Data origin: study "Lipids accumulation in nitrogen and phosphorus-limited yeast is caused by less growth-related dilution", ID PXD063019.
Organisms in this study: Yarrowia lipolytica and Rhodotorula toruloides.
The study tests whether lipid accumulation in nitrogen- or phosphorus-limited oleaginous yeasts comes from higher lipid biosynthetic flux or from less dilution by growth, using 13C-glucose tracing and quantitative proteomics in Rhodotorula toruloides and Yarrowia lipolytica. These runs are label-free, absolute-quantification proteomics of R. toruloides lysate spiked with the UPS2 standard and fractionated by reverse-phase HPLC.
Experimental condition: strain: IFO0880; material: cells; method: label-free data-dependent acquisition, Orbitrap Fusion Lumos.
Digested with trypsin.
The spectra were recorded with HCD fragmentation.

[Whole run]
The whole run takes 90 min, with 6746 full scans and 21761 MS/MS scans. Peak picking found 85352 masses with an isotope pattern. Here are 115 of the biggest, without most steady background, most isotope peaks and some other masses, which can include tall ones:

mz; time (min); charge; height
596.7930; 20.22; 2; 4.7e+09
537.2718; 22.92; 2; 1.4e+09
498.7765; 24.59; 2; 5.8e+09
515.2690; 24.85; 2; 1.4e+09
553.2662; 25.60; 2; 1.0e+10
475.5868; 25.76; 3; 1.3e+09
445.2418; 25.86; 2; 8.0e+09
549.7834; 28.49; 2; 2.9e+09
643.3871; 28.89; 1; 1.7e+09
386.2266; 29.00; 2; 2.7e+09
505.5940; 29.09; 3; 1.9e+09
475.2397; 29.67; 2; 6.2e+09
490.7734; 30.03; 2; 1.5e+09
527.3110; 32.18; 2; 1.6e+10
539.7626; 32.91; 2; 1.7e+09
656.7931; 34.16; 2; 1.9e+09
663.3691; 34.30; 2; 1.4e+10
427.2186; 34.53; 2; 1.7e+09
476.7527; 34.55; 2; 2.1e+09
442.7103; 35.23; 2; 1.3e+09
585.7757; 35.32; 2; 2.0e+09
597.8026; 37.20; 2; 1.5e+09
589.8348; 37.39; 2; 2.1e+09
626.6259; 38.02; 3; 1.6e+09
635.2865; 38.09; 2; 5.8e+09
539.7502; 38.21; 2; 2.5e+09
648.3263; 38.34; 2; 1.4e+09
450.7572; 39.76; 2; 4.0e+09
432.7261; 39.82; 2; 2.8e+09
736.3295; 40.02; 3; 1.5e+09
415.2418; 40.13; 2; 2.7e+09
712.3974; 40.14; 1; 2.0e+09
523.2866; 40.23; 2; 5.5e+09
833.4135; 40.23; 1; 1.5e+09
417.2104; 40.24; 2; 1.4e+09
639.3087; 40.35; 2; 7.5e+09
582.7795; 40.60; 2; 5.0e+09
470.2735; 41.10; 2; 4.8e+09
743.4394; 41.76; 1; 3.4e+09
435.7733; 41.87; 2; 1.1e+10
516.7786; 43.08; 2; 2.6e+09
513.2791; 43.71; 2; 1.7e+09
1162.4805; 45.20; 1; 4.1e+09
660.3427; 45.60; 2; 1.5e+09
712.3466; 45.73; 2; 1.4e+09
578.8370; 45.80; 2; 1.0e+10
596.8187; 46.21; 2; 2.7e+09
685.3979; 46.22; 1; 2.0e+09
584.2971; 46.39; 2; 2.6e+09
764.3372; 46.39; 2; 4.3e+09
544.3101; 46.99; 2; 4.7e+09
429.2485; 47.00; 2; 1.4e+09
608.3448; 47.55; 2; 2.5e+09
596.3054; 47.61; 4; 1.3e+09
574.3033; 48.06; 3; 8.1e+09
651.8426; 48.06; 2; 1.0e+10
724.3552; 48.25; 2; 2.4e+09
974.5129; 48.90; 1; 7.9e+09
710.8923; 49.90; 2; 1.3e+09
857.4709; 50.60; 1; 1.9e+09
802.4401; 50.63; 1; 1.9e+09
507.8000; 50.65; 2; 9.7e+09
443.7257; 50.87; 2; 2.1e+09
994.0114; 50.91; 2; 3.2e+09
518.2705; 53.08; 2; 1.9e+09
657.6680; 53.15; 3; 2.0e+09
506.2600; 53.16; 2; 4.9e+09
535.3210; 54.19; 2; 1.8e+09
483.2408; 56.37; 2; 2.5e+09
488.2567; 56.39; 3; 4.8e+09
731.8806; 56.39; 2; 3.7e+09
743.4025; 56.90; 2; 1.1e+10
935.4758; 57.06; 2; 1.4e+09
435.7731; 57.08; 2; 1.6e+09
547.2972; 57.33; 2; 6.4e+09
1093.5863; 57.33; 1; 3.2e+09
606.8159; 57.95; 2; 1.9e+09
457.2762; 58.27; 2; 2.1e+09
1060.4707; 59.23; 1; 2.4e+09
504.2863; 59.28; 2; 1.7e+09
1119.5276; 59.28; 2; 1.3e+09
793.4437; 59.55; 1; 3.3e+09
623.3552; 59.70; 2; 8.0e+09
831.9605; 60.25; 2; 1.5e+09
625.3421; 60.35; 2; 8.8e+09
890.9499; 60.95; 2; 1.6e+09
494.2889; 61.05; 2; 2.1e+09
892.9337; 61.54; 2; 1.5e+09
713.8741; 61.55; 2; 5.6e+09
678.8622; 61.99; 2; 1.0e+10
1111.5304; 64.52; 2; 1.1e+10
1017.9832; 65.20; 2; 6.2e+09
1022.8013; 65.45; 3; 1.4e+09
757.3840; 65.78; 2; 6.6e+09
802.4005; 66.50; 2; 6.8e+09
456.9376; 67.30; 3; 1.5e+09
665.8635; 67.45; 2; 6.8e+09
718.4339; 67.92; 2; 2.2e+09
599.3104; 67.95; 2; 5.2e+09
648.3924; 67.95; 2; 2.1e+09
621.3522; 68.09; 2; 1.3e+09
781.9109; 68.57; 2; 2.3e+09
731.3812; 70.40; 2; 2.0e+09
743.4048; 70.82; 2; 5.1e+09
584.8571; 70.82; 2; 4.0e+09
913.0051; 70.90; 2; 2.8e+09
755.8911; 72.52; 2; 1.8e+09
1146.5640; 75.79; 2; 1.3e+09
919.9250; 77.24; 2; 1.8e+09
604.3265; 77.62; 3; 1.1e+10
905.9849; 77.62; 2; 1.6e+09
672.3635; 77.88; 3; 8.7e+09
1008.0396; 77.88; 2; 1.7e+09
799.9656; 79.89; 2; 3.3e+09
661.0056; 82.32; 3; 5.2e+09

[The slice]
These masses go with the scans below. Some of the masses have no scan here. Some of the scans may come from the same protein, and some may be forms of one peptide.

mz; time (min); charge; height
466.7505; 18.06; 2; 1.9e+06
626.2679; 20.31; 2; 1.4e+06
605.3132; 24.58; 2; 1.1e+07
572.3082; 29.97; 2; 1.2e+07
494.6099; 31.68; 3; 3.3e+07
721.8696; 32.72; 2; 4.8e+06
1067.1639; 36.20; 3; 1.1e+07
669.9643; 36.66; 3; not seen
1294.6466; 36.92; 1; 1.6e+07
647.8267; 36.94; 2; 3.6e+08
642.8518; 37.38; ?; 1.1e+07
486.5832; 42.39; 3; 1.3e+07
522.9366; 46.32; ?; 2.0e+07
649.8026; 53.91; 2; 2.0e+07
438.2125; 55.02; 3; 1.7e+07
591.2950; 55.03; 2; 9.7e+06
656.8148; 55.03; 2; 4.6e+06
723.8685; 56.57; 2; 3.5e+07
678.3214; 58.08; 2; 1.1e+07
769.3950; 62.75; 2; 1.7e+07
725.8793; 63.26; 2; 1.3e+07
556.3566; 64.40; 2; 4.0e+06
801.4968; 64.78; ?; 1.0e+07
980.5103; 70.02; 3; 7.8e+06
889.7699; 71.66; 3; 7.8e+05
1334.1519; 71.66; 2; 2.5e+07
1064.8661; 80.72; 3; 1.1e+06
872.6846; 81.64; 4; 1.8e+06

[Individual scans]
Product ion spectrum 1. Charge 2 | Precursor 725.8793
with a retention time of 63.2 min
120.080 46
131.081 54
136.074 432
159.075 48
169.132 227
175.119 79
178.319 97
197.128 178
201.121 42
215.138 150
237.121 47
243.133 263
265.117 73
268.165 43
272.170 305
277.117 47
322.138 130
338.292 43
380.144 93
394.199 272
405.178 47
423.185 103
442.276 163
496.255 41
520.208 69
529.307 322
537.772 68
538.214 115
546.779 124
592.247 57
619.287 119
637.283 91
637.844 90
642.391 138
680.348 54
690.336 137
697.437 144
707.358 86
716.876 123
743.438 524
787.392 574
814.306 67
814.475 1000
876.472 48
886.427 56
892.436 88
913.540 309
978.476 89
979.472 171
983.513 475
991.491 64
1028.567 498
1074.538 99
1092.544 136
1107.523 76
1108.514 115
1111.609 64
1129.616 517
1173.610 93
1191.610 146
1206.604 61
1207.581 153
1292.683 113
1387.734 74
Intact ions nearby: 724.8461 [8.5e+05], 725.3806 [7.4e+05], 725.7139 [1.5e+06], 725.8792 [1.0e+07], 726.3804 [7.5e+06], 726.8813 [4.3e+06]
Identified fragments: y1 +R at 175.119, y2 +P at 272.170, y4 +GL at 442.276, y5 +S at 529.307, y6 +L at 642.391, y7 +T at 743.438, y8 +A at 814.475, y9 +V at 913.540, y10 +D at 1028.567, y11 +T at 1129.616, y12 +Y at 1292.683, b2 +SA at 159.075, b3 +Y at 322.138, b4 +T at 423.185, b5 +D at 538.214, b6 +V at 637.283, y11-H2O at 1111.609, y12-H2O++ at 637.844, b4-H2O at 405.178, b5-H2O at 520.208, a2 at 131.081, precursor-H2O++ at 716.876, internal TL-H2O at 197.128, internal LS at 201.121, internal TL at 215.138, internal YT-CO at 237.121, internal YT at 265.117, internal GLP at 268.165, internal YTD at 380.144, immonium Y at 136.074
Best candidate: SAYTDVATLSGLPR
Estimated probability: 99%

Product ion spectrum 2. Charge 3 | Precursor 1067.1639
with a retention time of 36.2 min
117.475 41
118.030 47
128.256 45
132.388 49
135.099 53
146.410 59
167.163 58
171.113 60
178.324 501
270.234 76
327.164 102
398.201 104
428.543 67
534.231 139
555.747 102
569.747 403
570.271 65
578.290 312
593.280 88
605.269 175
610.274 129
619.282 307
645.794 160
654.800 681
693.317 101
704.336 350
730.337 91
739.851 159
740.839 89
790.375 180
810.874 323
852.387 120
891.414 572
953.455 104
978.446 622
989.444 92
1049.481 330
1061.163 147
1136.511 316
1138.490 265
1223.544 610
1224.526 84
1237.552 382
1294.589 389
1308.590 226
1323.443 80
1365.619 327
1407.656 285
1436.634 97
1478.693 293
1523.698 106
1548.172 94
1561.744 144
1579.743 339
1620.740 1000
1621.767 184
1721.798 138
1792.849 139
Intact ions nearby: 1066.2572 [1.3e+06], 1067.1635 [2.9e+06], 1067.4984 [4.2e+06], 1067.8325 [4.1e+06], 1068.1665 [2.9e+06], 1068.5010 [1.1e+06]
Identified fragments: y6 at 578.290, y7 +D at 693.317, y9 +PT at 891.414, y10 +S at 978.446, y11 +A at 1049.481, y12 +S at 1136.511, y13 +S at 1223.544, y14 +A at 1294.589, y15 +A at 1365.619, y17 +SA at 1523.698, y18 +P at 1620.740, y18++ at 810.874, y19 +T at 1721.798, y20 +A at 1792.849, b6 at 593.280, b11++ at 534.231, b12 +A at 1138.490, b12++ at 569.747, b13 +V at 1237.552, b13++ at 619.282, b14 +A at 1308.590, b14++ at 654.800, b15 +V at 1407.656, b15++ at 704.336, b16 +A at 1478.693, b16++ at 739.851, b17 +T at 1579.743, b17++ at 790.375, b21++ at 953.455, y19-H2O++ at 852.387, b13-H2O++ at 610.274, b14-H2O++ at 645.794, b17-H2O at 1561.744, precursor-H2O+++ at 1061.163, internal AV at 171.113, internal PSAA at 327.164, internal PSAAA at 398.201
Best candidate: AQGHQASQSDGAVAVATPSAAASSASPTDGSSATR
Estimated probability: 99%

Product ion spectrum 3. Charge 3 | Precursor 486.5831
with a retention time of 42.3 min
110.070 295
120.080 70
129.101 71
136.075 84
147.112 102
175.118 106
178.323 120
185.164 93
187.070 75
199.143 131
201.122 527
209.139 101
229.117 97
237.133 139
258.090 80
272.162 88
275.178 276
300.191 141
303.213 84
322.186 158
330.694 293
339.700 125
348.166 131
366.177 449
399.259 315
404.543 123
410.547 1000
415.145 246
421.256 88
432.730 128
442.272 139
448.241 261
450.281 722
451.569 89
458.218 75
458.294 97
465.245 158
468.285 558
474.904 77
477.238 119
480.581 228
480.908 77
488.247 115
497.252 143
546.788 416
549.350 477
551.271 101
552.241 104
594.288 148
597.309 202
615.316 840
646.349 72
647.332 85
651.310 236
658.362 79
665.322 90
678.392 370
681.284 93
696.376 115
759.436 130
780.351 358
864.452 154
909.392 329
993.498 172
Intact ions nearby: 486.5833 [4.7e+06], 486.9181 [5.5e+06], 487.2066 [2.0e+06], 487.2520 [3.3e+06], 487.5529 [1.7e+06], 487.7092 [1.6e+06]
Identified fragments: y1 +K at 147.112, y2 +R at 303.213, y3 +F at 450.281, y4 +V at 549.350, y4++ at 275.178, y5 +E at 678.392, y5++ at 339.700, y7 +GE at 864.452, y7++ at 432.730, y8 +E at 993.498, y8++ at 497.252, y9++ +V at 546.788, y10++ +H at 615.316, y10+++ at 410.547, y11+++ +L at 448.241, b2 +DL at 229.117, b3 +H at 366.177, b4 +V at 465.245, b5 +E at 594.288, b6 +G at 651.310, b7 +E at 780.351, b8 +E at 909.392, y1-H2O at 129.101, y5-H2O++ at 330.694, y8-H2O++ at 488.247, b3-H2O at 348.166, a2 at 201.122, precursor-H2O+++ at 480.581, precursor-NH3+++ at 480.908, internal EG at 187.070, internal HV-CO at 209.139, internal HV at 237.133, immonium H at 110.070, immonium F at 120.080
Best candidate: DLHVEGEEVFRK
Estimated probability: 99%

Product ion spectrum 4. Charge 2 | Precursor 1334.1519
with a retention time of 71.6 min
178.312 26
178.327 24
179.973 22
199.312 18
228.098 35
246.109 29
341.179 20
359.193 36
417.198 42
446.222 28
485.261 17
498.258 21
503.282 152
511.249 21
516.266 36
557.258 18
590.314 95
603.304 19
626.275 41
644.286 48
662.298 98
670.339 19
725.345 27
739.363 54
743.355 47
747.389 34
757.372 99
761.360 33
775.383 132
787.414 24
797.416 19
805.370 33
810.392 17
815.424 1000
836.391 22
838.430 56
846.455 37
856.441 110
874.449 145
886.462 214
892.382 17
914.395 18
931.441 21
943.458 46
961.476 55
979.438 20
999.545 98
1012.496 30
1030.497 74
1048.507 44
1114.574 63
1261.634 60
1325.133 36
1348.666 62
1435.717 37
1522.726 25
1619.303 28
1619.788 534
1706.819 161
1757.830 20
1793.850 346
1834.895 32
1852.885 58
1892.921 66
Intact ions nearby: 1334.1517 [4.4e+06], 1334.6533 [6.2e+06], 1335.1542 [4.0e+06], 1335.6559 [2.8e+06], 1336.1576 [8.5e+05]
Identified fragments: y5 at 503.282, y6 +S at 590.314, y8 +PQ at 815.424, y9 +A at 886.462, y10 +L at 999.545, y11 +D at 1114.574, y12 +F at 1261.634, y13 +S at 1348.666, y14 +S at 1435.717, y15 +S at 1522.726, y16 +P at 1619.788, y16++ at 810.392, y17 +S at 1706.819, y18 +S at 1793.850, y19 +V at 1892.921, b3 +SSA at 246.109, b4 +L at 359.193, b5 +S at 446.222, b7 +TD at 662.298, b8 +L at 775.383, b9 +V at 874.449, b10 +S at 961.476, b11 +S at 1048.507, b19 at 1852.885, y8-H2O at 797.416, b3-H2O at 228.098, b4-H2O at 341.179, b7-H2O at 644.286, b8-H2O at 757.372, b9-H2O at 856.441, b11-H2O at 1030.497, a8 at 747.389, a9 at 846.455, precursor-H2O++ at 1325.133, internal LSTD at 417.198, internal PQSPT at 511.249
Best candidate: SSALSTDLVSSPSSSFDLAPQSPTSAK
Estimated probability: 99%

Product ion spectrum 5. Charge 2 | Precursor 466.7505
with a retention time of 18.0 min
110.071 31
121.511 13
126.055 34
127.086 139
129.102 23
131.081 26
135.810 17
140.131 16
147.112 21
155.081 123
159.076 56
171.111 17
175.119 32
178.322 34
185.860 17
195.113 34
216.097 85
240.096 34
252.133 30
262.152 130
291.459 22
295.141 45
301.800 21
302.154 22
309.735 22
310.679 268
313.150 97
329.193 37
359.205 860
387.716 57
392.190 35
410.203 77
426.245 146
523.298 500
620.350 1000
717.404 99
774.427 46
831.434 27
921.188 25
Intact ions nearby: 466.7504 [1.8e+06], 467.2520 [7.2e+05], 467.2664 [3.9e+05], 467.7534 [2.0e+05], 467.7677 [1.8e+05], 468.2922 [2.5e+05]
Identified fragments: y1 +R at 175.119, y3 +PG at 329.193, y4 +P at 426.245, y5 +P at 523.298, y5++ at 262.152, y6 +P at 620.350, y6++ at 310.679, y7 +P at 717.404, y7++ at 359.205, y8 +G at 774.427, y8++ at 387.716, b2 +TG at 159.076, b3 +G at 216.097, b4 +P at 313.150, b5 +P at 410.203, b4-H2O at 295.141, b5-H2O at 392.190, a2 at 131.081, internal GP-CO at 127.086, internal GP at 155.081, internal PP at 195.113, internal GPP at 252.133
Best candidate: TGGPPPPPGR
Estimated probability: 99%

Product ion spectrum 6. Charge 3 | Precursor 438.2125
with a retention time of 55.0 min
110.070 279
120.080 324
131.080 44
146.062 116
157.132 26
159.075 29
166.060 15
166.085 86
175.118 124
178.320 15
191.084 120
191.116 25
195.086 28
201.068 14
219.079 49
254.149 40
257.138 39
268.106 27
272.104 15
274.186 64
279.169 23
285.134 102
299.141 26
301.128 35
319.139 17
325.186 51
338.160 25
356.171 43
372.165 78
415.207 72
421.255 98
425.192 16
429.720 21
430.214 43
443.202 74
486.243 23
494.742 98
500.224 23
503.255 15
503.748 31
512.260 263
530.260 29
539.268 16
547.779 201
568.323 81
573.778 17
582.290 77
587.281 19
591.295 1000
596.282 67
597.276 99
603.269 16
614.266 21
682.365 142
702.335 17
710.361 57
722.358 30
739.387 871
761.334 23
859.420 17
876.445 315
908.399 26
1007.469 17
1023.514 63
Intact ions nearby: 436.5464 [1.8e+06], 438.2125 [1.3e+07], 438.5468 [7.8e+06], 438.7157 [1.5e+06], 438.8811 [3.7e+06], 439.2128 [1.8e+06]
Identified fragments: y1 +R at 175.118, y2 +V at 274.186, y3 +F at 421.255, y4 +F at 568.323, y5 +N at 682.365, y6 +G at 739.387, y7 +H at 876.445, y8 +F at 1023.514, y8++ at 512.260, y9++ +A at 547.779, y10++ +S at 591.295, b2 +MS at 219.079, y6-NH3 at 722.358, y7-NH3 at 859.420, y7-NH3++ at 430.214, y8-NH3++ at 503.748, y9-NH3++ at 539.268, y10-H2O++ at 582.290, b2-H2O at 201.068, b3-H2O at 272.104, a2 at 191.084, internal SA-CO at 131.080, internal SA at 159.075, internal HG at 195.086, internal FH-CO at 257.138, internal FH at 285.134, internal GNF at 319.139, internal AFH at 356.171, internal SAFH at 443.202, immonium H at 110.070, immonium F at 120.080
Best candidate: MSAFHGNFFVR
Estimated probability: 99%

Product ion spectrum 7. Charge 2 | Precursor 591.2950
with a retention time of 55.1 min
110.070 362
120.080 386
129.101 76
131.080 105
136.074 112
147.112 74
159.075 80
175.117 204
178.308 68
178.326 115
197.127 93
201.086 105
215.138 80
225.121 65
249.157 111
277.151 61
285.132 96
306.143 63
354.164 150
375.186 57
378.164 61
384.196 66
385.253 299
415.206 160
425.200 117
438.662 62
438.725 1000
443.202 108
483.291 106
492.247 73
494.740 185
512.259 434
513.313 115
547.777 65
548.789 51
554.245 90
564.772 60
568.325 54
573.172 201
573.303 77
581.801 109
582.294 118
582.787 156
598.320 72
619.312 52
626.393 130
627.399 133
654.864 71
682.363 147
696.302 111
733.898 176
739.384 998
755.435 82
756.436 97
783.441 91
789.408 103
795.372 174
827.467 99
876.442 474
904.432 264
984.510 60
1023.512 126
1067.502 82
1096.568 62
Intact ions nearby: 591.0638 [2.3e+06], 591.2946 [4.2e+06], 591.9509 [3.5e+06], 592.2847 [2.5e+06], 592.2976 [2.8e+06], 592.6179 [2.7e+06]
Relative to scan 6, the neutral mass is about 131.04 Da lighter. The two peak together, so the shorter may have broken off the longer in the ion source. Shared peaks include that scan's y1, y4, y5, y6, y7, y8, y8++ and y9++.
Identified fragments: y1 +R at 175.117, y4 +FFV at 568.325, y5 +N at 682.363, y6 +G at 739.384, y7 +H at 876.442, y7++ at 438.725, y8 +F at 1023.512, y8++ at 512.259, y9++ +A at 547.777, b2 +SA at 159.075, b3 +F at 306.143, b4 +H at 443.202, a2 at 131.080, a4 at 415.206, internal FH at 285.132, immonium H at 110.070, immonium F at 120.080
Best candidate: SAFHGNFFVR
Estimated probability: 99%

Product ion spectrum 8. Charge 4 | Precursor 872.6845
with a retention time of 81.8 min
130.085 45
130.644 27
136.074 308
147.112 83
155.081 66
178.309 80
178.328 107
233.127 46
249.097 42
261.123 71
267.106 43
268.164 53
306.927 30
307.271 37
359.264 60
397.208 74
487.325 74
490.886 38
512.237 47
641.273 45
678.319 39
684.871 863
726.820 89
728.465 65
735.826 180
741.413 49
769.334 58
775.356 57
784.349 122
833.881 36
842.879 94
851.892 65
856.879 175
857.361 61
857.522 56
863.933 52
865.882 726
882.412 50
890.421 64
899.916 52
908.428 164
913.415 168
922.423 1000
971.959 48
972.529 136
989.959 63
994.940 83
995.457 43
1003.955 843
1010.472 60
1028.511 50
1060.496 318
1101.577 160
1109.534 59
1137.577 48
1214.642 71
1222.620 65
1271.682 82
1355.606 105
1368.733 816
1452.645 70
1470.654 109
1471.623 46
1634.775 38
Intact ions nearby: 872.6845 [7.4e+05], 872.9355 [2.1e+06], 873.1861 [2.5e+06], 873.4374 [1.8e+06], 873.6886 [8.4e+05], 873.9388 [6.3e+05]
Identified fragments: y1 +K at 147.112, y3 +VI at 359.264, y4 +Q at 487.325, y6 +QI at 728.465, y8 +DE at 972.529, y9 +E at 1101.577, y11 +GL at 1271.682, y12 +P at 1368.733, y12++ at 684.871, y13++ +L at 741.413, b2 +EH at 267.106, b6 at 641.273, b13++ at 735.826, b13+++ at 490.886, b14++ +P at 784.349, b15++ +Y at 865.882, b16++ +I at 922.423, b17++ +Y at 1003.955, b18++ +L at 1060.496, y1-NH3 at 130.085, b2-H2O at 249.097, b13-H2O++ at 726.820, b15-H2O++ at 856.879, b15-NH3++ at 857.361, b16-H2O++ at 913.415, b17-H2O++ at 994.940, internal PG at 155.081, internal PY-CO at 233.127, internal PY at 261.123, internal LPG at 268.164, internal PGLE at 397.208, internal PGLED at 512.237, immonium Y at 136.074
Best candidate: EHIM[+15.9949]GGGRPFNEEPYIYLPGLEDEQIQVIK
Estimated probability: 99%

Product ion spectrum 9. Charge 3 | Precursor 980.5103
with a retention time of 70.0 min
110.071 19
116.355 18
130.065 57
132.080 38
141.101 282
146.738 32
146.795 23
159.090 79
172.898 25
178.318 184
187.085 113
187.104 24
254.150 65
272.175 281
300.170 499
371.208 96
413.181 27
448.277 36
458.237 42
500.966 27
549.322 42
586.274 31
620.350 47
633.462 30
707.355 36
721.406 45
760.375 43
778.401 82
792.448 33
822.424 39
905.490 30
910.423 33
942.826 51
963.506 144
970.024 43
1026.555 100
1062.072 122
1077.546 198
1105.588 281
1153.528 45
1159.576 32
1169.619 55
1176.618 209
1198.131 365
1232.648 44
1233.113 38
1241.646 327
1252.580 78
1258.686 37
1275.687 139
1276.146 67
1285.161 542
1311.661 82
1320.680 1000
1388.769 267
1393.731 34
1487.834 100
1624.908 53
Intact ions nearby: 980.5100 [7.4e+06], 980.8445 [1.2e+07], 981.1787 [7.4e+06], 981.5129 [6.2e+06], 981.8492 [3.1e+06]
Identified fragments: y4 at 448.277, y5 +T at 549.322, y7 +TA at 721.406, y8 +A at 792.448, y10 +GN at 963.506, y11 +N at 1077.546, y12 +V at 1176.618, y13 +V at 1275.687, y14 +L at 1388.769, y15 +V at 1487.834, y16 +H at 1624.908, y18++ +NA at 905.490, y19++ +E at 970.024, y20++ +L at 1026.555, y21++ +A at 1062.072, y22++ +S at 1105.588, y23++ +Q at 1169.619, y24++ +G at 1198.131, y25++ +S at 1241.646, y26++ +S at 1285.161, y27++ +A at 1320.680, b2 +LW at 300.170, b3 +A at 371.208, b4 +S at 458.237, y25-H2O++ at 1232.648, y26-H2O++ at 1276.146, y27-H2O++ at 1311.661, a2 at 272.175, immonium H at 110.071, immonium W at 159.090
Best candidate: LWASSGQSALENAHVLVVNGNATATSTLK
Estimated probability: 99%

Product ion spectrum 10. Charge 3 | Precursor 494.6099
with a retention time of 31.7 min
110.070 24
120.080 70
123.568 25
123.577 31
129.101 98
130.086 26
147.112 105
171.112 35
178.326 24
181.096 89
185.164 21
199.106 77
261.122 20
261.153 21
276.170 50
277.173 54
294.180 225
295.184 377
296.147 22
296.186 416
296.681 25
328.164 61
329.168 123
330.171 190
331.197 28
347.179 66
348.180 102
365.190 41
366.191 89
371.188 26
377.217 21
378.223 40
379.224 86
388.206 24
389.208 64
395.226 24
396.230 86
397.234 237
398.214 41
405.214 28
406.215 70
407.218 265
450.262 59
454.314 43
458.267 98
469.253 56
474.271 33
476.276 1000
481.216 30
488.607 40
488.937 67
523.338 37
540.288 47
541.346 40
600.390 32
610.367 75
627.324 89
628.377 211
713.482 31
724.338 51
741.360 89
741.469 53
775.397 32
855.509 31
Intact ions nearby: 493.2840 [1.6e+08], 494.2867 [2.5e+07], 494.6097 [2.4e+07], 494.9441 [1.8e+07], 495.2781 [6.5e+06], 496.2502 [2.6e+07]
Identified fragments: y1 +K at 147.112, y2 +N at 261.153, y3 +H at 398.214, y4 +A at 469.253, y5 +A at 540.288, y6 +S at 627.324, y7 +N at 741.360, y7++ at 371.188, b4 at 454.314, b5 +S at 541.346, b6 +S at 628.377, b7 +L at 741.469, b8 +N at 855.509, y1-H2O at 129.101, y1-NH3 at 130.086, y7-NH3 at 724.338, b5-H2O at 523.338, b6-H2O at 610.367, precursor-H2O+++ at 488.607, precursor-NH3+++ at 488.937, immonium H at 110.070
Best candidate: RLALSSLNSAAHNK
Estimated probability: 99%

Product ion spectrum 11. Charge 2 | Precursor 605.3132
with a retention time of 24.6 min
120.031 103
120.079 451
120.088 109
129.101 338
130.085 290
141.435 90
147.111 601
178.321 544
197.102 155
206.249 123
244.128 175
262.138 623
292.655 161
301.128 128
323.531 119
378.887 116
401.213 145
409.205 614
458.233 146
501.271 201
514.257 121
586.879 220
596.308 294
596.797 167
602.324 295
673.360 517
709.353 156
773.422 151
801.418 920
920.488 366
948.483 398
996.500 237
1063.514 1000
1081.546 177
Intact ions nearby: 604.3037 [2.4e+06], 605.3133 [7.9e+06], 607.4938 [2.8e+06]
Identified fragments: y1 +K at 147.111, y2 +D at 262.138, y3 +F at 409.205, y6 +TAQ at 709.353, y9 +TSV at 996.500, b5 at 501.271, b6 +T at 602.324, b7 +A at 673.360, b8 +Q at 801.418, b8++ at 401.213, b9 +F at 948.483, b10 +D at 1063.514, y1-H2O at 129.101, y1-NH3 at 130.085, y2-H2O at 244.128, b2-NH3 at 197.102, a8 at 773.422, a9 at 920.488, precursor-H2O++ at 596.308, precursor-NH3++ at 596.797, immonium F at 120.079
Best candidate: GRTSVTAQFDK
Estimated probability: 99%

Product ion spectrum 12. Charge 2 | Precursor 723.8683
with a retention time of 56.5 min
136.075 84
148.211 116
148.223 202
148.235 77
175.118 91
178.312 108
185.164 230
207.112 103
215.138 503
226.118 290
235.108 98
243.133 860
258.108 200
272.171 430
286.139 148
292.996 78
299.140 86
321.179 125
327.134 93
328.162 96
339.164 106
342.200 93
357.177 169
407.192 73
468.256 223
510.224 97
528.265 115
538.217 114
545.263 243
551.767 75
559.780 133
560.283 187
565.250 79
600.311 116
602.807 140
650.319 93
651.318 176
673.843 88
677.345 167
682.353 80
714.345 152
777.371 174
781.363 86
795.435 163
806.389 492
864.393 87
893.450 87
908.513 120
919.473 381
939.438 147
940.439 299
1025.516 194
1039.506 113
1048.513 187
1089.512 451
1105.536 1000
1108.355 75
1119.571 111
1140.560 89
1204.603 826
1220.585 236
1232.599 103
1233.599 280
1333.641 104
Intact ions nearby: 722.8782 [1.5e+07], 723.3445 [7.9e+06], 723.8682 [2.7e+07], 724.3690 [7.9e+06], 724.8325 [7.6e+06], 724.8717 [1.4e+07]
Identified fragments: y3 +SSK at 321.179, y6 +ENL at 677.345, y7 +E at 806.389, y8 +I at 919.473, y9 +E at 1048.513, y10 +G at 1105.536, y11 +V at 1204.603, y11++ at 602.807, y12 +E at 1333.641, b2 +IE at 243.133, b3 +V at 342.200, b5 +GE at 528.265, a2 at 215.138, internal EVG at 286.139, internal ENL-H2O at 339.164, internal ENL at 357.177
Best candidate: IEVGEIEENLSSK
Estimated probability: 99%

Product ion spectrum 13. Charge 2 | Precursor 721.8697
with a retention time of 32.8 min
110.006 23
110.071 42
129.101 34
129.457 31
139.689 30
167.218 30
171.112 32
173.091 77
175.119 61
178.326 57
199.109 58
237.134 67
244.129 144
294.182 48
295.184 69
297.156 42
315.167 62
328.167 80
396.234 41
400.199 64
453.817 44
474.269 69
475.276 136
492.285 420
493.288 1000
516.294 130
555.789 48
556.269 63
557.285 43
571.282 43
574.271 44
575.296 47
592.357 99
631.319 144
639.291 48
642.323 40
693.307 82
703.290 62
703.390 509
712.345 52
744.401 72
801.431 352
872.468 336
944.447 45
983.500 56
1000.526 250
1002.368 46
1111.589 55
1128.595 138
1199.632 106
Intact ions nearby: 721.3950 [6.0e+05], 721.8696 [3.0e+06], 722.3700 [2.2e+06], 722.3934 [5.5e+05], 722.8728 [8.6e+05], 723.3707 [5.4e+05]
Identified fragments: y1 +R at 175.119, y5 at 516.294, y6 +D at 631.319, y7 +L at 744.401, y8 +G at 801.431, y9 +A at 872.468, y10 +Q at 1000.526, y11 +Q at 1128.595, y12 +A at 1199.632, b2 +TA at 173.091, b3 +A at 244.129, b4 +A at 315.167, b6 +QQ at 571.282, b7 +A at 642.323, y10-NH3 at 983.500, y11-H2O++ at 555.789, y11-NH3++ at 556.269, b4-H2O at 297.156
Best candidate: TAAAQQAGLDGGLNR
Estimated probability: 99%

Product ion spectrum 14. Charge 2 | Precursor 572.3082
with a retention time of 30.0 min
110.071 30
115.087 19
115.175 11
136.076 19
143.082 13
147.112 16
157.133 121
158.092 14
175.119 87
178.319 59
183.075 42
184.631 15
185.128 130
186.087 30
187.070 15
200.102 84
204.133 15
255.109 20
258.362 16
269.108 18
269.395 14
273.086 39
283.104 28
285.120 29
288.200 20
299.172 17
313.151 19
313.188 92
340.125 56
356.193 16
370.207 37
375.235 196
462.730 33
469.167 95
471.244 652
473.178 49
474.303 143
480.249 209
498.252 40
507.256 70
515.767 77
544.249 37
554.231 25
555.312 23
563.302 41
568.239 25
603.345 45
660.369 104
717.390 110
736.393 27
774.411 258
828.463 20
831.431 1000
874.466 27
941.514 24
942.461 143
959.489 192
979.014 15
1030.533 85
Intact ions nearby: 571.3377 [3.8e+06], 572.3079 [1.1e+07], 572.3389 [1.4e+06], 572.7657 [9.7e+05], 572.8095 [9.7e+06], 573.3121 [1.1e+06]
Identified fragments: y1 +R at 175.119, y2 +I at 288.200, y3 +S at 375.235, y4 +V at 474.303, y5 +E at 603.345, y6 +G at 660.369, y7 +G at 717.390, y8 +G at 774.411, y9 +G at 831.431, y10 +Q at 959.489, y10++ at 480.249, y11 +A at 1030.533, y11++ at 515.767, b2 +LA at 185.128, b3 +Q at 313.188, b4 +G at 370.207, y1-NH3 at 158.092, y10-NH3 at 942.461, y10-H2O++ at 471.244, y11-NH3++ at 507.256, a2 at 157.133, precursor-H2O++ at 563.302, internal QG at 186.087, internal GE at 187.070, internal AQ at 200.102
Best candidate: LAQGGGGEVSIR
Estimated probability: 99%

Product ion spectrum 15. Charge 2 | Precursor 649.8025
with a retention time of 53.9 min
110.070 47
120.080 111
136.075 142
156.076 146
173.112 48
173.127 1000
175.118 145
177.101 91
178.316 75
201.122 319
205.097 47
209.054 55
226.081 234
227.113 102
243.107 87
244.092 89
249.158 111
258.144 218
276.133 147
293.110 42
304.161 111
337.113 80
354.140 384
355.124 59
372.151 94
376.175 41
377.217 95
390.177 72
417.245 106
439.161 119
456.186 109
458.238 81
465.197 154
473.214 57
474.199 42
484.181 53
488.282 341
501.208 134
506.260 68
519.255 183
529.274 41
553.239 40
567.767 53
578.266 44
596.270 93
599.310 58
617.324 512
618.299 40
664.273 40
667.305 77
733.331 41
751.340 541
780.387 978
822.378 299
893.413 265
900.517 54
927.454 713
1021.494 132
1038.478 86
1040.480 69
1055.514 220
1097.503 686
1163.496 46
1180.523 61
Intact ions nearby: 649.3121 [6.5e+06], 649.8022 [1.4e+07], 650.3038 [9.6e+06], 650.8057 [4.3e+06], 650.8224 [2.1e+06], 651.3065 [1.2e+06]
Identified fragments: y1 +R at 175.118, y2 +E at 304.161, y3 +L at 417.245, y4 +A at 488.282, y5 +E at 617.324, y6 +Y at 780.387, y7 +F at 927.454, y8 +Q at 1055.514, b2 +EN at 244.092, b3 +Q at 372.151, y5-H2O at 599.310, y8-NH3 at 1038.478, y8-H2O++ at 519.255, b2-H2O at 226.081, b3-H2O at 354.140, b3-NH3 at 355.124, b4-H2O at 501.208, b5-H2O at 664.273, internal NQ at 243.107, internal QF at 276.133, internal YE at 293.110, internal NQF at 390.177, internal NQFY at 553.239, immonium F at 120.080, immonium Y at 136.075
Best candidate: ENQFYEALER
Estimated probability: 99%

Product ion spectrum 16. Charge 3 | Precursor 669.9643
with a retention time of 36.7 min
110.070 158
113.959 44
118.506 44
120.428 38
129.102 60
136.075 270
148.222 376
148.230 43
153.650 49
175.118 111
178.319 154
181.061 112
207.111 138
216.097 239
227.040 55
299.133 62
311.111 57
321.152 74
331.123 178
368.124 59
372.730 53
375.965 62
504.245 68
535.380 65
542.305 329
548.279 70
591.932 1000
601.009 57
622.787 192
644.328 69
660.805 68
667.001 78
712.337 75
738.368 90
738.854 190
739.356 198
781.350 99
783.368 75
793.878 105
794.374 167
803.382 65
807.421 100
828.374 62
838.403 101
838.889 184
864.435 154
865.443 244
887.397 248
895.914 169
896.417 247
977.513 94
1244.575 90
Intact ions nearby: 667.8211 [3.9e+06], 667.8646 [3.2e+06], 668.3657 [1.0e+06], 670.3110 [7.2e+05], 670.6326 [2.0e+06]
Identified fragments: y1 +R at 175.118, y4 +EAE at 504.245, y5++ +H at 321.152, y6 +A at 712.337, y7 +A at 783.368, y11 at 1244.575, y11++ at 622.787, y14++ +GPY at 781.350, y16++ +PN[+0.9840] at 887.397, y16+++ at 591.932, a2 at 207.111, internal PSN at 299.133, immonium H at 110.070, immonium Y at 136.075
Best candidate: AYPN[+0.9840]GPYPSNYAAHEAER
Estimated probability: 85%

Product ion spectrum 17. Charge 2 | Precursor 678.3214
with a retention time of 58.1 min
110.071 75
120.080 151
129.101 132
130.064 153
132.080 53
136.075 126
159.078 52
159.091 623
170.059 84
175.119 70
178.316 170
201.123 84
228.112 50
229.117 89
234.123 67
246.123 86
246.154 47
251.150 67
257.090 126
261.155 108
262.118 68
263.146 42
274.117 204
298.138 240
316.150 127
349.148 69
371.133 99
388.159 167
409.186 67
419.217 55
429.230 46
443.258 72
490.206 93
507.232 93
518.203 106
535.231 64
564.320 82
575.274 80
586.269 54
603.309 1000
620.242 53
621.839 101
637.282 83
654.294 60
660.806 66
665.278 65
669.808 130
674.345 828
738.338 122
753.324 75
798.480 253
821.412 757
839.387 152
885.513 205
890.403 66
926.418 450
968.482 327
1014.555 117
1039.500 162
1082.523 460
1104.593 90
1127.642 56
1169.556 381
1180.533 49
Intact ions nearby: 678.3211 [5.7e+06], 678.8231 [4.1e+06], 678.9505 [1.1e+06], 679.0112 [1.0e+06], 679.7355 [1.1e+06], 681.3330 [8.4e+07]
Identified fragments: y2 +NK at 261.155, y6 at 603.309, y7 +A at 674.345, y8 +F at 821.412, y9 +F at 968.482, y10 +N at 1082.523, y11 +S at 1169.556, b2 +WS at 274.117, b3 +N at 388.159, b4 +F at 535.231, y1-H2O at 129.101, b3-NH3 at 371.133, b4-NH3 at 518.203, a2 at 246.123, a4 at 507.232, precursor-NH3++ at 669.808, internal SA at 159.078, internal NF-CO at 234.123, internal NF at 262.118, internal SNF at 349.148, internal NFF at 409.186, immonium F at 120.080, immonium W at 159.091
Best candidate: WSNFFAPSSANK
Estimated probability: 99%
Further peaks fit a co-eluting peptide: DSLLSTYAEEAR, 2+, precursor 677.83. Ions: y1 at 175.119, y2 at 246.154, b3 at 316.150, b4 at 429.230, y5 at 575.274, y6 at 738.338, y7 at 839.387, y8 at 926.418, y9 at 1039.500, b11 at 1180.533

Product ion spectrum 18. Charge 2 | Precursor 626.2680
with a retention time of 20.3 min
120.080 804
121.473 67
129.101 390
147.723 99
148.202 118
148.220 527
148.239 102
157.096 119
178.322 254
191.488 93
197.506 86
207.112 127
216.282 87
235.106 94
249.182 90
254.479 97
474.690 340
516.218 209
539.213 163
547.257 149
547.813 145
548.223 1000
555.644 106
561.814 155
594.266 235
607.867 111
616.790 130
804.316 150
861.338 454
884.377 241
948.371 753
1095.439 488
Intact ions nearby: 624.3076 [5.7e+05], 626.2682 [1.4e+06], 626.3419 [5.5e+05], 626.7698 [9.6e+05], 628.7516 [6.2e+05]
Identified fragments: y6 at 804.316, y7 +G at 861.338, y8 +S at 948.371, y8++ at 474.690, y9 +F at 1095.439, y9++ at 548.223, b2 +GV at 157.096, y8-CH4SO at 884.377, y9-H2O++ at 539.213, a2 at 129.101, precursor-CH4SO++ at 594.266, internal FS-CO at 207.112, internal FS at 235.106, immonium F at 120.080
Best candidate: GVFSGM[+15.9949]DEHEK
Estimated probability: 90%

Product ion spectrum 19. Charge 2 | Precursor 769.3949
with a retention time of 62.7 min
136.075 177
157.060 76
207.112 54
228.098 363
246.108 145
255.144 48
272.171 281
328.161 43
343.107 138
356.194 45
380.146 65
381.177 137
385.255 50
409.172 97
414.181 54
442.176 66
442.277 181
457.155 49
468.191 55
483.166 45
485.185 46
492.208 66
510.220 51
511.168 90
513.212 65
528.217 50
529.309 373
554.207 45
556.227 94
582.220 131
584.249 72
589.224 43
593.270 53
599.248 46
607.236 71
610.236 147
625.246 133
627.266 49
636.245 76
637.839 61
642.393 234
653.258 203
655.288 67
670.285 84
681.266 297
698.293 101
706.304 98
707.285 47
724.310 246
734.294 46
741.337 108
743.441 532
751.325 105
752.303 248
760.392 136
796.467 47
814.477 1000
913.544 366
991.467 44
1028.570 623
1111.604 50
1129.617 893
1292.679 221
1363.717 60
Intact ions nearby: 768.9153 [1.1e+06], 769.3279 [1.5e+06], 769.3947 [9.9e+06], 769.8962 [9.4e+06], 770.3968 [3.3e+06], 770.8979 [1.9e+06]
Against scan 1, the neutral mass is about 87.03 Da heavier. Shared peaks include scan 1's y5, y6, y7, y8, y9, y10, y11 and y12. Shifted by that mass: scan 1's b2 to 246.108 (b3 here), b3 to 409.172 (b4 here), b4 to 510.220 (b5 here), b5 to 625.246 (b6 here), b6 to 724.310 (b7 here).
Identified fragments: y2 +PR at 272.171, y3 +L at 385.255, y4 +G at 442.277, y5 +S at 529.309, y6 +L at 642.393, y7 +T at 743.441, y8 +A at 814.477, y9 +V at 913.544, y10 +D at 1028.570, y11 +T at 1129.617, y12 +Y at 1292.679, y13 +A at 1363.717, b3 +SSA at 246.108, b4 +Y at 409.172, b5 +T at 510.220, b6 +D at 625.246, b7 +V at 724.310, y2-NH3 at 255.144, y8-H2O at 796.467, y11-H2O at 1111.604, y12-H2O++ at 637.839, b2-H2O at 157.060, b3-H2O at 228.098, b5-H2O at 492.208, b6-H2O at 607.236, b7-H2O at 706.304, b10-H2O at 991.467, a4 at 381.177, precursor-H2O++ at 760.392, internal YTD at 380.146, immonium Y at 136.075
Best candidate: SSAYTDVATLSGLPR
Estimated probability: 99%

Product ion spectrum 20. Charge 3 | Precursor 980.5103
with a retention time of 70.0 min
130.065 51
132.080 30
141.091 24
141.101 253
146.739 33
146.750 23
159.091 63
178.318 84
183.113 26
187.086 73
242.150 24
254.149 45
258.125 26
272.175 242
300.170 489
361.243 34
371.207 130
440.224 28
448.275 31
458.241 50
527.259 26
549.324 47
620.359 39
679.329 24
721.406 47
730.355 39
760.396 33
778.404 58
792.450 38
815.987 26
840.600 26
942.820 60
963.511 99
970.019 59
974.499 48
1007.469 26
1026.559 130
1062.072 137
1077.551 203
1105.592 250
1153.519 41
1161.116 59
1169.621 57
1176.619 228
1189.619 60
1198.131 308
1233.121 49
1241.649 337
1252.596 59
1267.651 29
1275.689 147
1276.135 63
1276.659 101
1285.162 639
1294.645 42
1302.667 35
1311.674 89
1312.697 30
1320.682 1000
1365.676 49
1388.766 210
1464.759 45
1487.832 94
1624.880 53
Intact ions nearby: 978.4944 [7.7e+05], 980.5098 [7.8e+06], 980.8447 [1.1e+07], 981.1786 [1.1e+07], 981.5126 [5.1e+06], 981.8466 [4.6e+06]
Same precursor as scan 9 and at about the same time. The peaks in common include that scan's y20++, y21++, y22++, y23++, y24++, y25++, y26++ and y27++.
Identified fragments: y3 +TLK at 361.243, y4 +S at 448.275, y5 +T at 549.324, y6 +A at 620.359, y7 +T at 721.406, y8 +A at 792.450, y10 +GN at 963.511, y11 +N at 1077.551, y12 +V at 1176.619, y13 +V at 1275.689, y14 +L at 1388.766, y15 +V at 1487.832, y16 +H at 1624.880, y19++ +ENA at 970.019, y20++ +L at 1026.559, y21++ +A at 1062.072, y22++ +S at 1105.592, y23++ +Q at 1169.621, y24++ +G at 1198.131, y25++ +S at 1241.649, y26++ +S at 1285.162, y27++ +A at 1320.682, y28+++ +W at 942.820, b2 +LW at 300.170, b3 +A at 371.207, b4 +S at 458.241, b7 +SGQ at 730.355, y23-NH3++ at 1161.116, y24-NH3++ at 1189.619, y25-NH3++ at 1233.121, y26-NH3++ at 1276.659, y27-H2O++ at 1311.674, b4-H2O at 440.224, b5-H2O at 527.259, a2 at 272.175, precursor-H2O+++ at 974.499, internal WA at 258.125, immonium W at 159.091
Best candidate: LWASSGQSALENAHVLVVNGNATATSTLK
Estimated probability: 99%

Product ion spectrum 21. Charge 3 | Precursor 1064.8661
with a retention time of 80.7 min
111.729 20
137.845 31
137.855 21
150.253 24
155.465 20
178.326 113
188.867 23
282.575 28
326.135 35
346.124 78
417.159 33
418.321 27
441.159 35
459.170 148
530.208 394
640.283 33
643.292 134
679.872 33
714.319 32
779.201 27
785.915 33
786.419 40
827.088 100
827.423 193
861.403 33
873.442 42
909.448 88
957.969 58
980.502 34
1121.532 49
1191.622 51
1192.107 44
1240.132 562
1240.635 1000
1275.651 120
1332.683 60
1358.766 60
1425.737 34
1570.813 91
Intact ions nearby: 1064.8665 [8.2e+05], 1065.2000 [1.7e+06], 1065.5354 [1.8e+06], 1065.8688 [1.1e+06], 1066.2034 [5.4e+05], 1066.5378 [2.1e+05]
Identified fragments: y8 at 873.442, y12++ at 679.872, y14 +PD at 1570.813, y14++ at 785.915, y22++ at 1191.622, y23++ +P at 1240.132, y24++ +A at 1275.651, b4 at 459.170, b5 +A at 530.208, b6 +L at 643.292, b7 +A at 714.319, b3-H2O at 326.135, b4-H2O at 441.159, internal TED at 346.124, internal TEDA at 417.159, y14++ isotope at 786.419, y23++ isotope at 1240.635
Best candidate: [+42.0106]-ATEDALAPPMQDAVAVPDFPIKPSDRPSSK
Estimated probability: 90%

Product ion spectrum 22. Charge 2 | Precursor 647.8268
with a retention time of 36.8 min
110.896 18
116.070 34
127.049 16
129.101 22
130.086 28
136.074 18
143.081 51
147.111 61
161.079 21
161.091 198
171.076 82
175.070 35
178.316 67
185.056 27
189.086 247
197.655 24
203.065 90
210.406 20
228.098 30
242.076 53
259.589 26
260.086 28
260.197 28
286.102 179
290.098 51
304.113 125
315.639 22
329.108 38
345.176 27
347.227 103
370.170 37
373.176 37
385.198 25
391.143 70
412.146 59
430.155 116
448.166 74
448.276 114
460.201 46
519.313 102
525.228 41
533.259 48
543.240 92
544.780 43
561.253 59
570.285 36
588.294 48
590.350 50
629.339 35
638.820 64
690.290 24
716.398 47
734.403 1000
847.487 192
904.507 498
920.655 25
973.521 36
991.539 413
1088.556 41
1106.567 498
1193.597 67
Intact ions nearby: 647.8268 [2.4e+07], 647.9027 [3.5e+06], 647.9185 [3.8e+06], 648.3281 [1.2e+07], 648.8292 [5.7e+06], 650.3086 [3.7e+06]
Identified fragments: y1 +K at 147.111, y2 +L at 260.197, y3 +S at 347.227, y4 +T at 448.276, y5 +A at 519.313, y6 +A at 590.350, y8 +SG at 734.403, y9 +L at 847.487, y10 +G at 904.507, y11 +S at 991.539, y12 +D at 1106.567, y13 +S at 1193.597, b2 +TS at 189.086, b3 +D at 304.113, b4 +S at 391.143, b5 +G at 448.166, b6 +L at 561.253, y1-H2O at 129.101, y1-NH3 at 130.086, y8-H2O at 716.398, y11-H2O at 973.521, y12-H2O at 1088.556, y12-H2O++ at 544.780, y13-H2O++ at 588.294, b2-H2O at 171.076, b3-H2O at 286.102, b5-H2O at 430.155, b6-H2O at 543.240, a2 at 161.091, a6 at 533.259, precursor-H2O++ at 638.820, internal AA at 143.081, internal SD-CO at 175.070, internal SD-H2O at 185.056, internal SD at 203.065, internal DSG-H2O at 242.076, internal DSG at 260.086, internal SDS at 290.098, internal SGLS at 345.176
Best candidate: TSDSGLSGAATSLK
Estimated probability: 99%

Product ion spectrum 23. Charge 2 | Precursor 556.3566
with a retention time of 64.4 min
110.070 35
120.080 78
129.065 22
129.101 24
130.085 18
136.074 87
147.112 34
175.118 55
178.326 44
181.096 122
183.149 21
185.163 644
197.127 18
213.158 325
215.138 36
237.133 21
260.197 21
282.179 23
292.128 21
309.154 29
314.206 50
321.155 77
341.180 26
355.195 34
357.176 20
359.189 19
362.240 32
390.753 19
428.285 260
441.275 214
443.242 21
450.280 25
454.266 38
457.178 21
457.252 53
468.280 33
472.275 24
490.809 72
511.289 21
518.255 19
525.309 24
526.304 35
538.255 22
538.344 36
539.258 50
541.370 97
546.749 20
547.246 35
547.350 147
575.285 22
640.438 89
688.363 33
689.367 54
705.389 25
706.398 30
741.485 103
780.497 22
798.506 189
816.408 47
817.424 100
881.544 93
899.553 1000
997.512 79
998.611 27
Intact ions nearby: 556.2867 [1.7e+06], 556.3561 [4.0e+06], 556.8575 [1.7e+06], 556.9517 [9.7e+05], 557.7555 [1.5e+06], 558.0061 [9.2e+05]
Identified fragments: y1 +K at 147.112, y2 +L at 260.197, y4 +PA at 428.285, y5 +L at 541.370, y6 +V at 640.438, y7 +T at 741.485, y8 +G at 798.506, y9 +T at 899.553, y9++ at 450.280, b2 +LV at 213.158, b3 +T at 314.206, b5 +GT at 472.275, y1-H2O at 129.101, y1-NH3 at 130.085, y7-H2O++ at 362.240, y8-H2O at 780.497, y8-H2O++ at 390.753, y9-H2O at 881.544, y9-H2O++ at 441.275, y10-H2O++ at 490.809, b5-H2O at 454.266, a2 at 185.163, precursor-H2O++ at 547.350, internal LPA at 282.179, internal VTGT at 359.189
Best candidate: LVTGTVLPALK
Estimated probability: 99%

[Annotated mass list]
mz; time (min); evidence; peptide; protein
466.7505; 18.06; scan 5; TGGPPPPPGR; BY PROTMAP: gi|647395232|emb|CDR36495.1| RHTO0S02e02938g1_1 [Rhodosporidium toruloides] (A0A0K3CVV4)
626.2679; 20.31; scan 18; GVFSGM[+15.9949]DEHEK; BY PROTMAP: gi|647395232|emb|CDR36495.1| RHTO0S02e02938g1_1 [Rhodosporidium toruloides] (A0A0K3CVV4)
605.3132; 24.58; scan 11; GRTSVTAQFDK; BY PROTMAP: gi|647395232|emb|CDR36495.1| RHTO0S02e02938g1_1 [Rhodosporidium toruloides] (A0A0K3CVV4)
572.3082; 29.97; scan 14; LAQGGGGEVSIR; Kinase (A0A0K3CR77)
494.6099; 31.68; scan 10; RLALSSLNSAAHNK; Armadillo-type fold (A0A0K3CFC4)
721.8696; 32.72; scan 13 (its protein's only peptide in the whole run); TAAAQQAGLDGGLNR; SAGA-associated factor 11 (A0A0K3CND7) (rests on one peptide)
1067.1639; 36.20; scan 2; AQGHQASQSDGAVAVATPSAAASSASPTDGSSATR; K Homology domain-containing protein (A0A0K3CG51)
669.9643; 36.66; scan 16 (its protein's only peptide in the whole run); AYPN[+0.9840]GPYPSNYAAHEAER; BY PROTMAP: gi|647401031|emb|CDR46961.1| RHTO0S13e04104g1_1 [Rhodosporidium toruloides] (A0A0K3CS35) (rests on one peptide)
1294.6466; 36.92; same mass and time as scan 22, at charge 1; TSDSGLSGAATSLK; Armadillo-type fold (A0A0K3CFC4)
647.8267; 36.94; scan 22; TSDSGLSGAATSLK; Armadillo-type fold (A0A0K3CFC4)
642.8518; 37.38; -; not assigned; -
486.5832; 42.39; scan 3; DLHVEGEEVFRK; Kinase (A0A0K3CR77)
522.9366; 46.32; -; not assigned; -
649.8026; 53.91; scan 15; ENQFYEALER; Kinase (A0A0K3CR77)
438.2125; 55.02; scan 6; MSAFHGNFFVR; WW domain-containing protein (A0A511KBB0)
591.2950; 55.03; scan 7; SAFHGNFFVR; WW domain-containing protein (A0A511KBB0)
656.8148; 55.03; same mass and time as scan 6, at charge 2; MSAFHGNFFVR; WW domain-containing protein (A0A511KBB0)
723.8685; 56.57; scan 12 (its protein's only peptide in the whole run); IEVGEIEENLSSK; Nonribosomal peptide synthetase 4 (A0A0K3CCY9) (rests on one peptide)
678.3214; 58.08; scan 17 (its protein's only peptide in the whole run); WSNFFAPSSANK; BY PROTMAP: gi|342321239|gb|EGU13173.1| Proteophosphoglycan ppg4 [Rhodotorula glutinis ATCC 204091] (A0A0K3CQ34) (rests on one peptide)
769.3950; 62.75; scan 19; SSAYTDVATLSGLPR; WW domain-containing protein (A0A511KBB0)
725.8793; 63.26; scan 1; SAYTDVATLSGLPR; WW domain-containing protein (A0A511KBB0)
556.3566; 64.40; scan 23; LVTGTVLPALK; Armadillo-type fold (A0A0K3CFC4)
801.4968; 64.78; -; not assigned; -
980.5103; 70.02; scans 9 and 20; LWASSGQSALENAHVLVVNGNATATSTLK; NEDD8-activating enzyme E1 regulatory subunit (A0A2T0A2C8)
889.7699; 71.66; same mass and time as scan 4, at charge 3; SSALSTDLVSSPSSSFDLAPQSPTSAK; K Homology domain-containing protein (A0A0K3CG51)
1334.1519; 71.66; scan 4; SSALSTDLVSSPSSSFDLAPQSPTSAK; K Homology domain-containing protein (A0A0K3CG51)
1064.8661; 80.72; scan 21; [+42.0106]-ATEDALAPPMQDAVAVPDFPIKPSDRPSSK; NEDD8-activating enzyme E1 regulatory subunit (A0A2T0A2C8)
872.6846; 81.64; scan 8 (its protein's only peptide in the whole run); EHIM[+15.9949]GGGRPFNEEPYIYLPGLEDEQIQVIK; BY PROTMAP: gi|647394435|emb|CDR35664.1| RHTO0S01e04368g1_1 [Rhodosporidium toruloides] (A0A0K3CQJ6) (rests on one peptide)

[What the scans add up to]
- Scans 1, 6, 7 and 19: 4 peptides of WW domain-containing protein (Rt10032_c03g1233, A0A511KBB0). These scans cover residues 652-666 and 717-727 of its 1059 residues.
- Scans 2 and 4: 2 peptides of K Homology domain-containing protein (FGENESH: predicted gene_6.283, A0A0K3CG51). These scans cover residues 13-39 and 51-85 of its 1158 residues.
- Scans 3, 14 and 15: 3 peptides of Kinase (FGENESH: predicted gene_11.63, A0A0K3CR77). These scans cover residues 520-531, 607-616 and 1417-1428 of its 1455 residues.
- Scans 5, 11 and 18: 3 peptides of BY PROTMAP: gi|647395232|emb|CDR36495.1| RHTO0S02e02938g1_1 [Rhodosporidium toruloides] (FGENESH: predicted gene_17.175, A0A0K3CVV4). These scans cover residues 21-31, 76-85 and 112-122 of its 235 residues.
- Scans 9, 20 and 21: 2 peptides of NEDD8-activating enzyme E1 regulatory subunit (AAT19DRAFT_9503, A0A2T0A2C8). These scans cover residues 2-31 and 41-69 of its 599 residues.
- Scans 10, 22 and 23: 3 peptides of Armadillo-type fold (FGENESH: predicted gene_6.8, A0A0K3CFC4). These scans cover residues 216-226, 521-534 and 1087-1100 of its 1290 residues.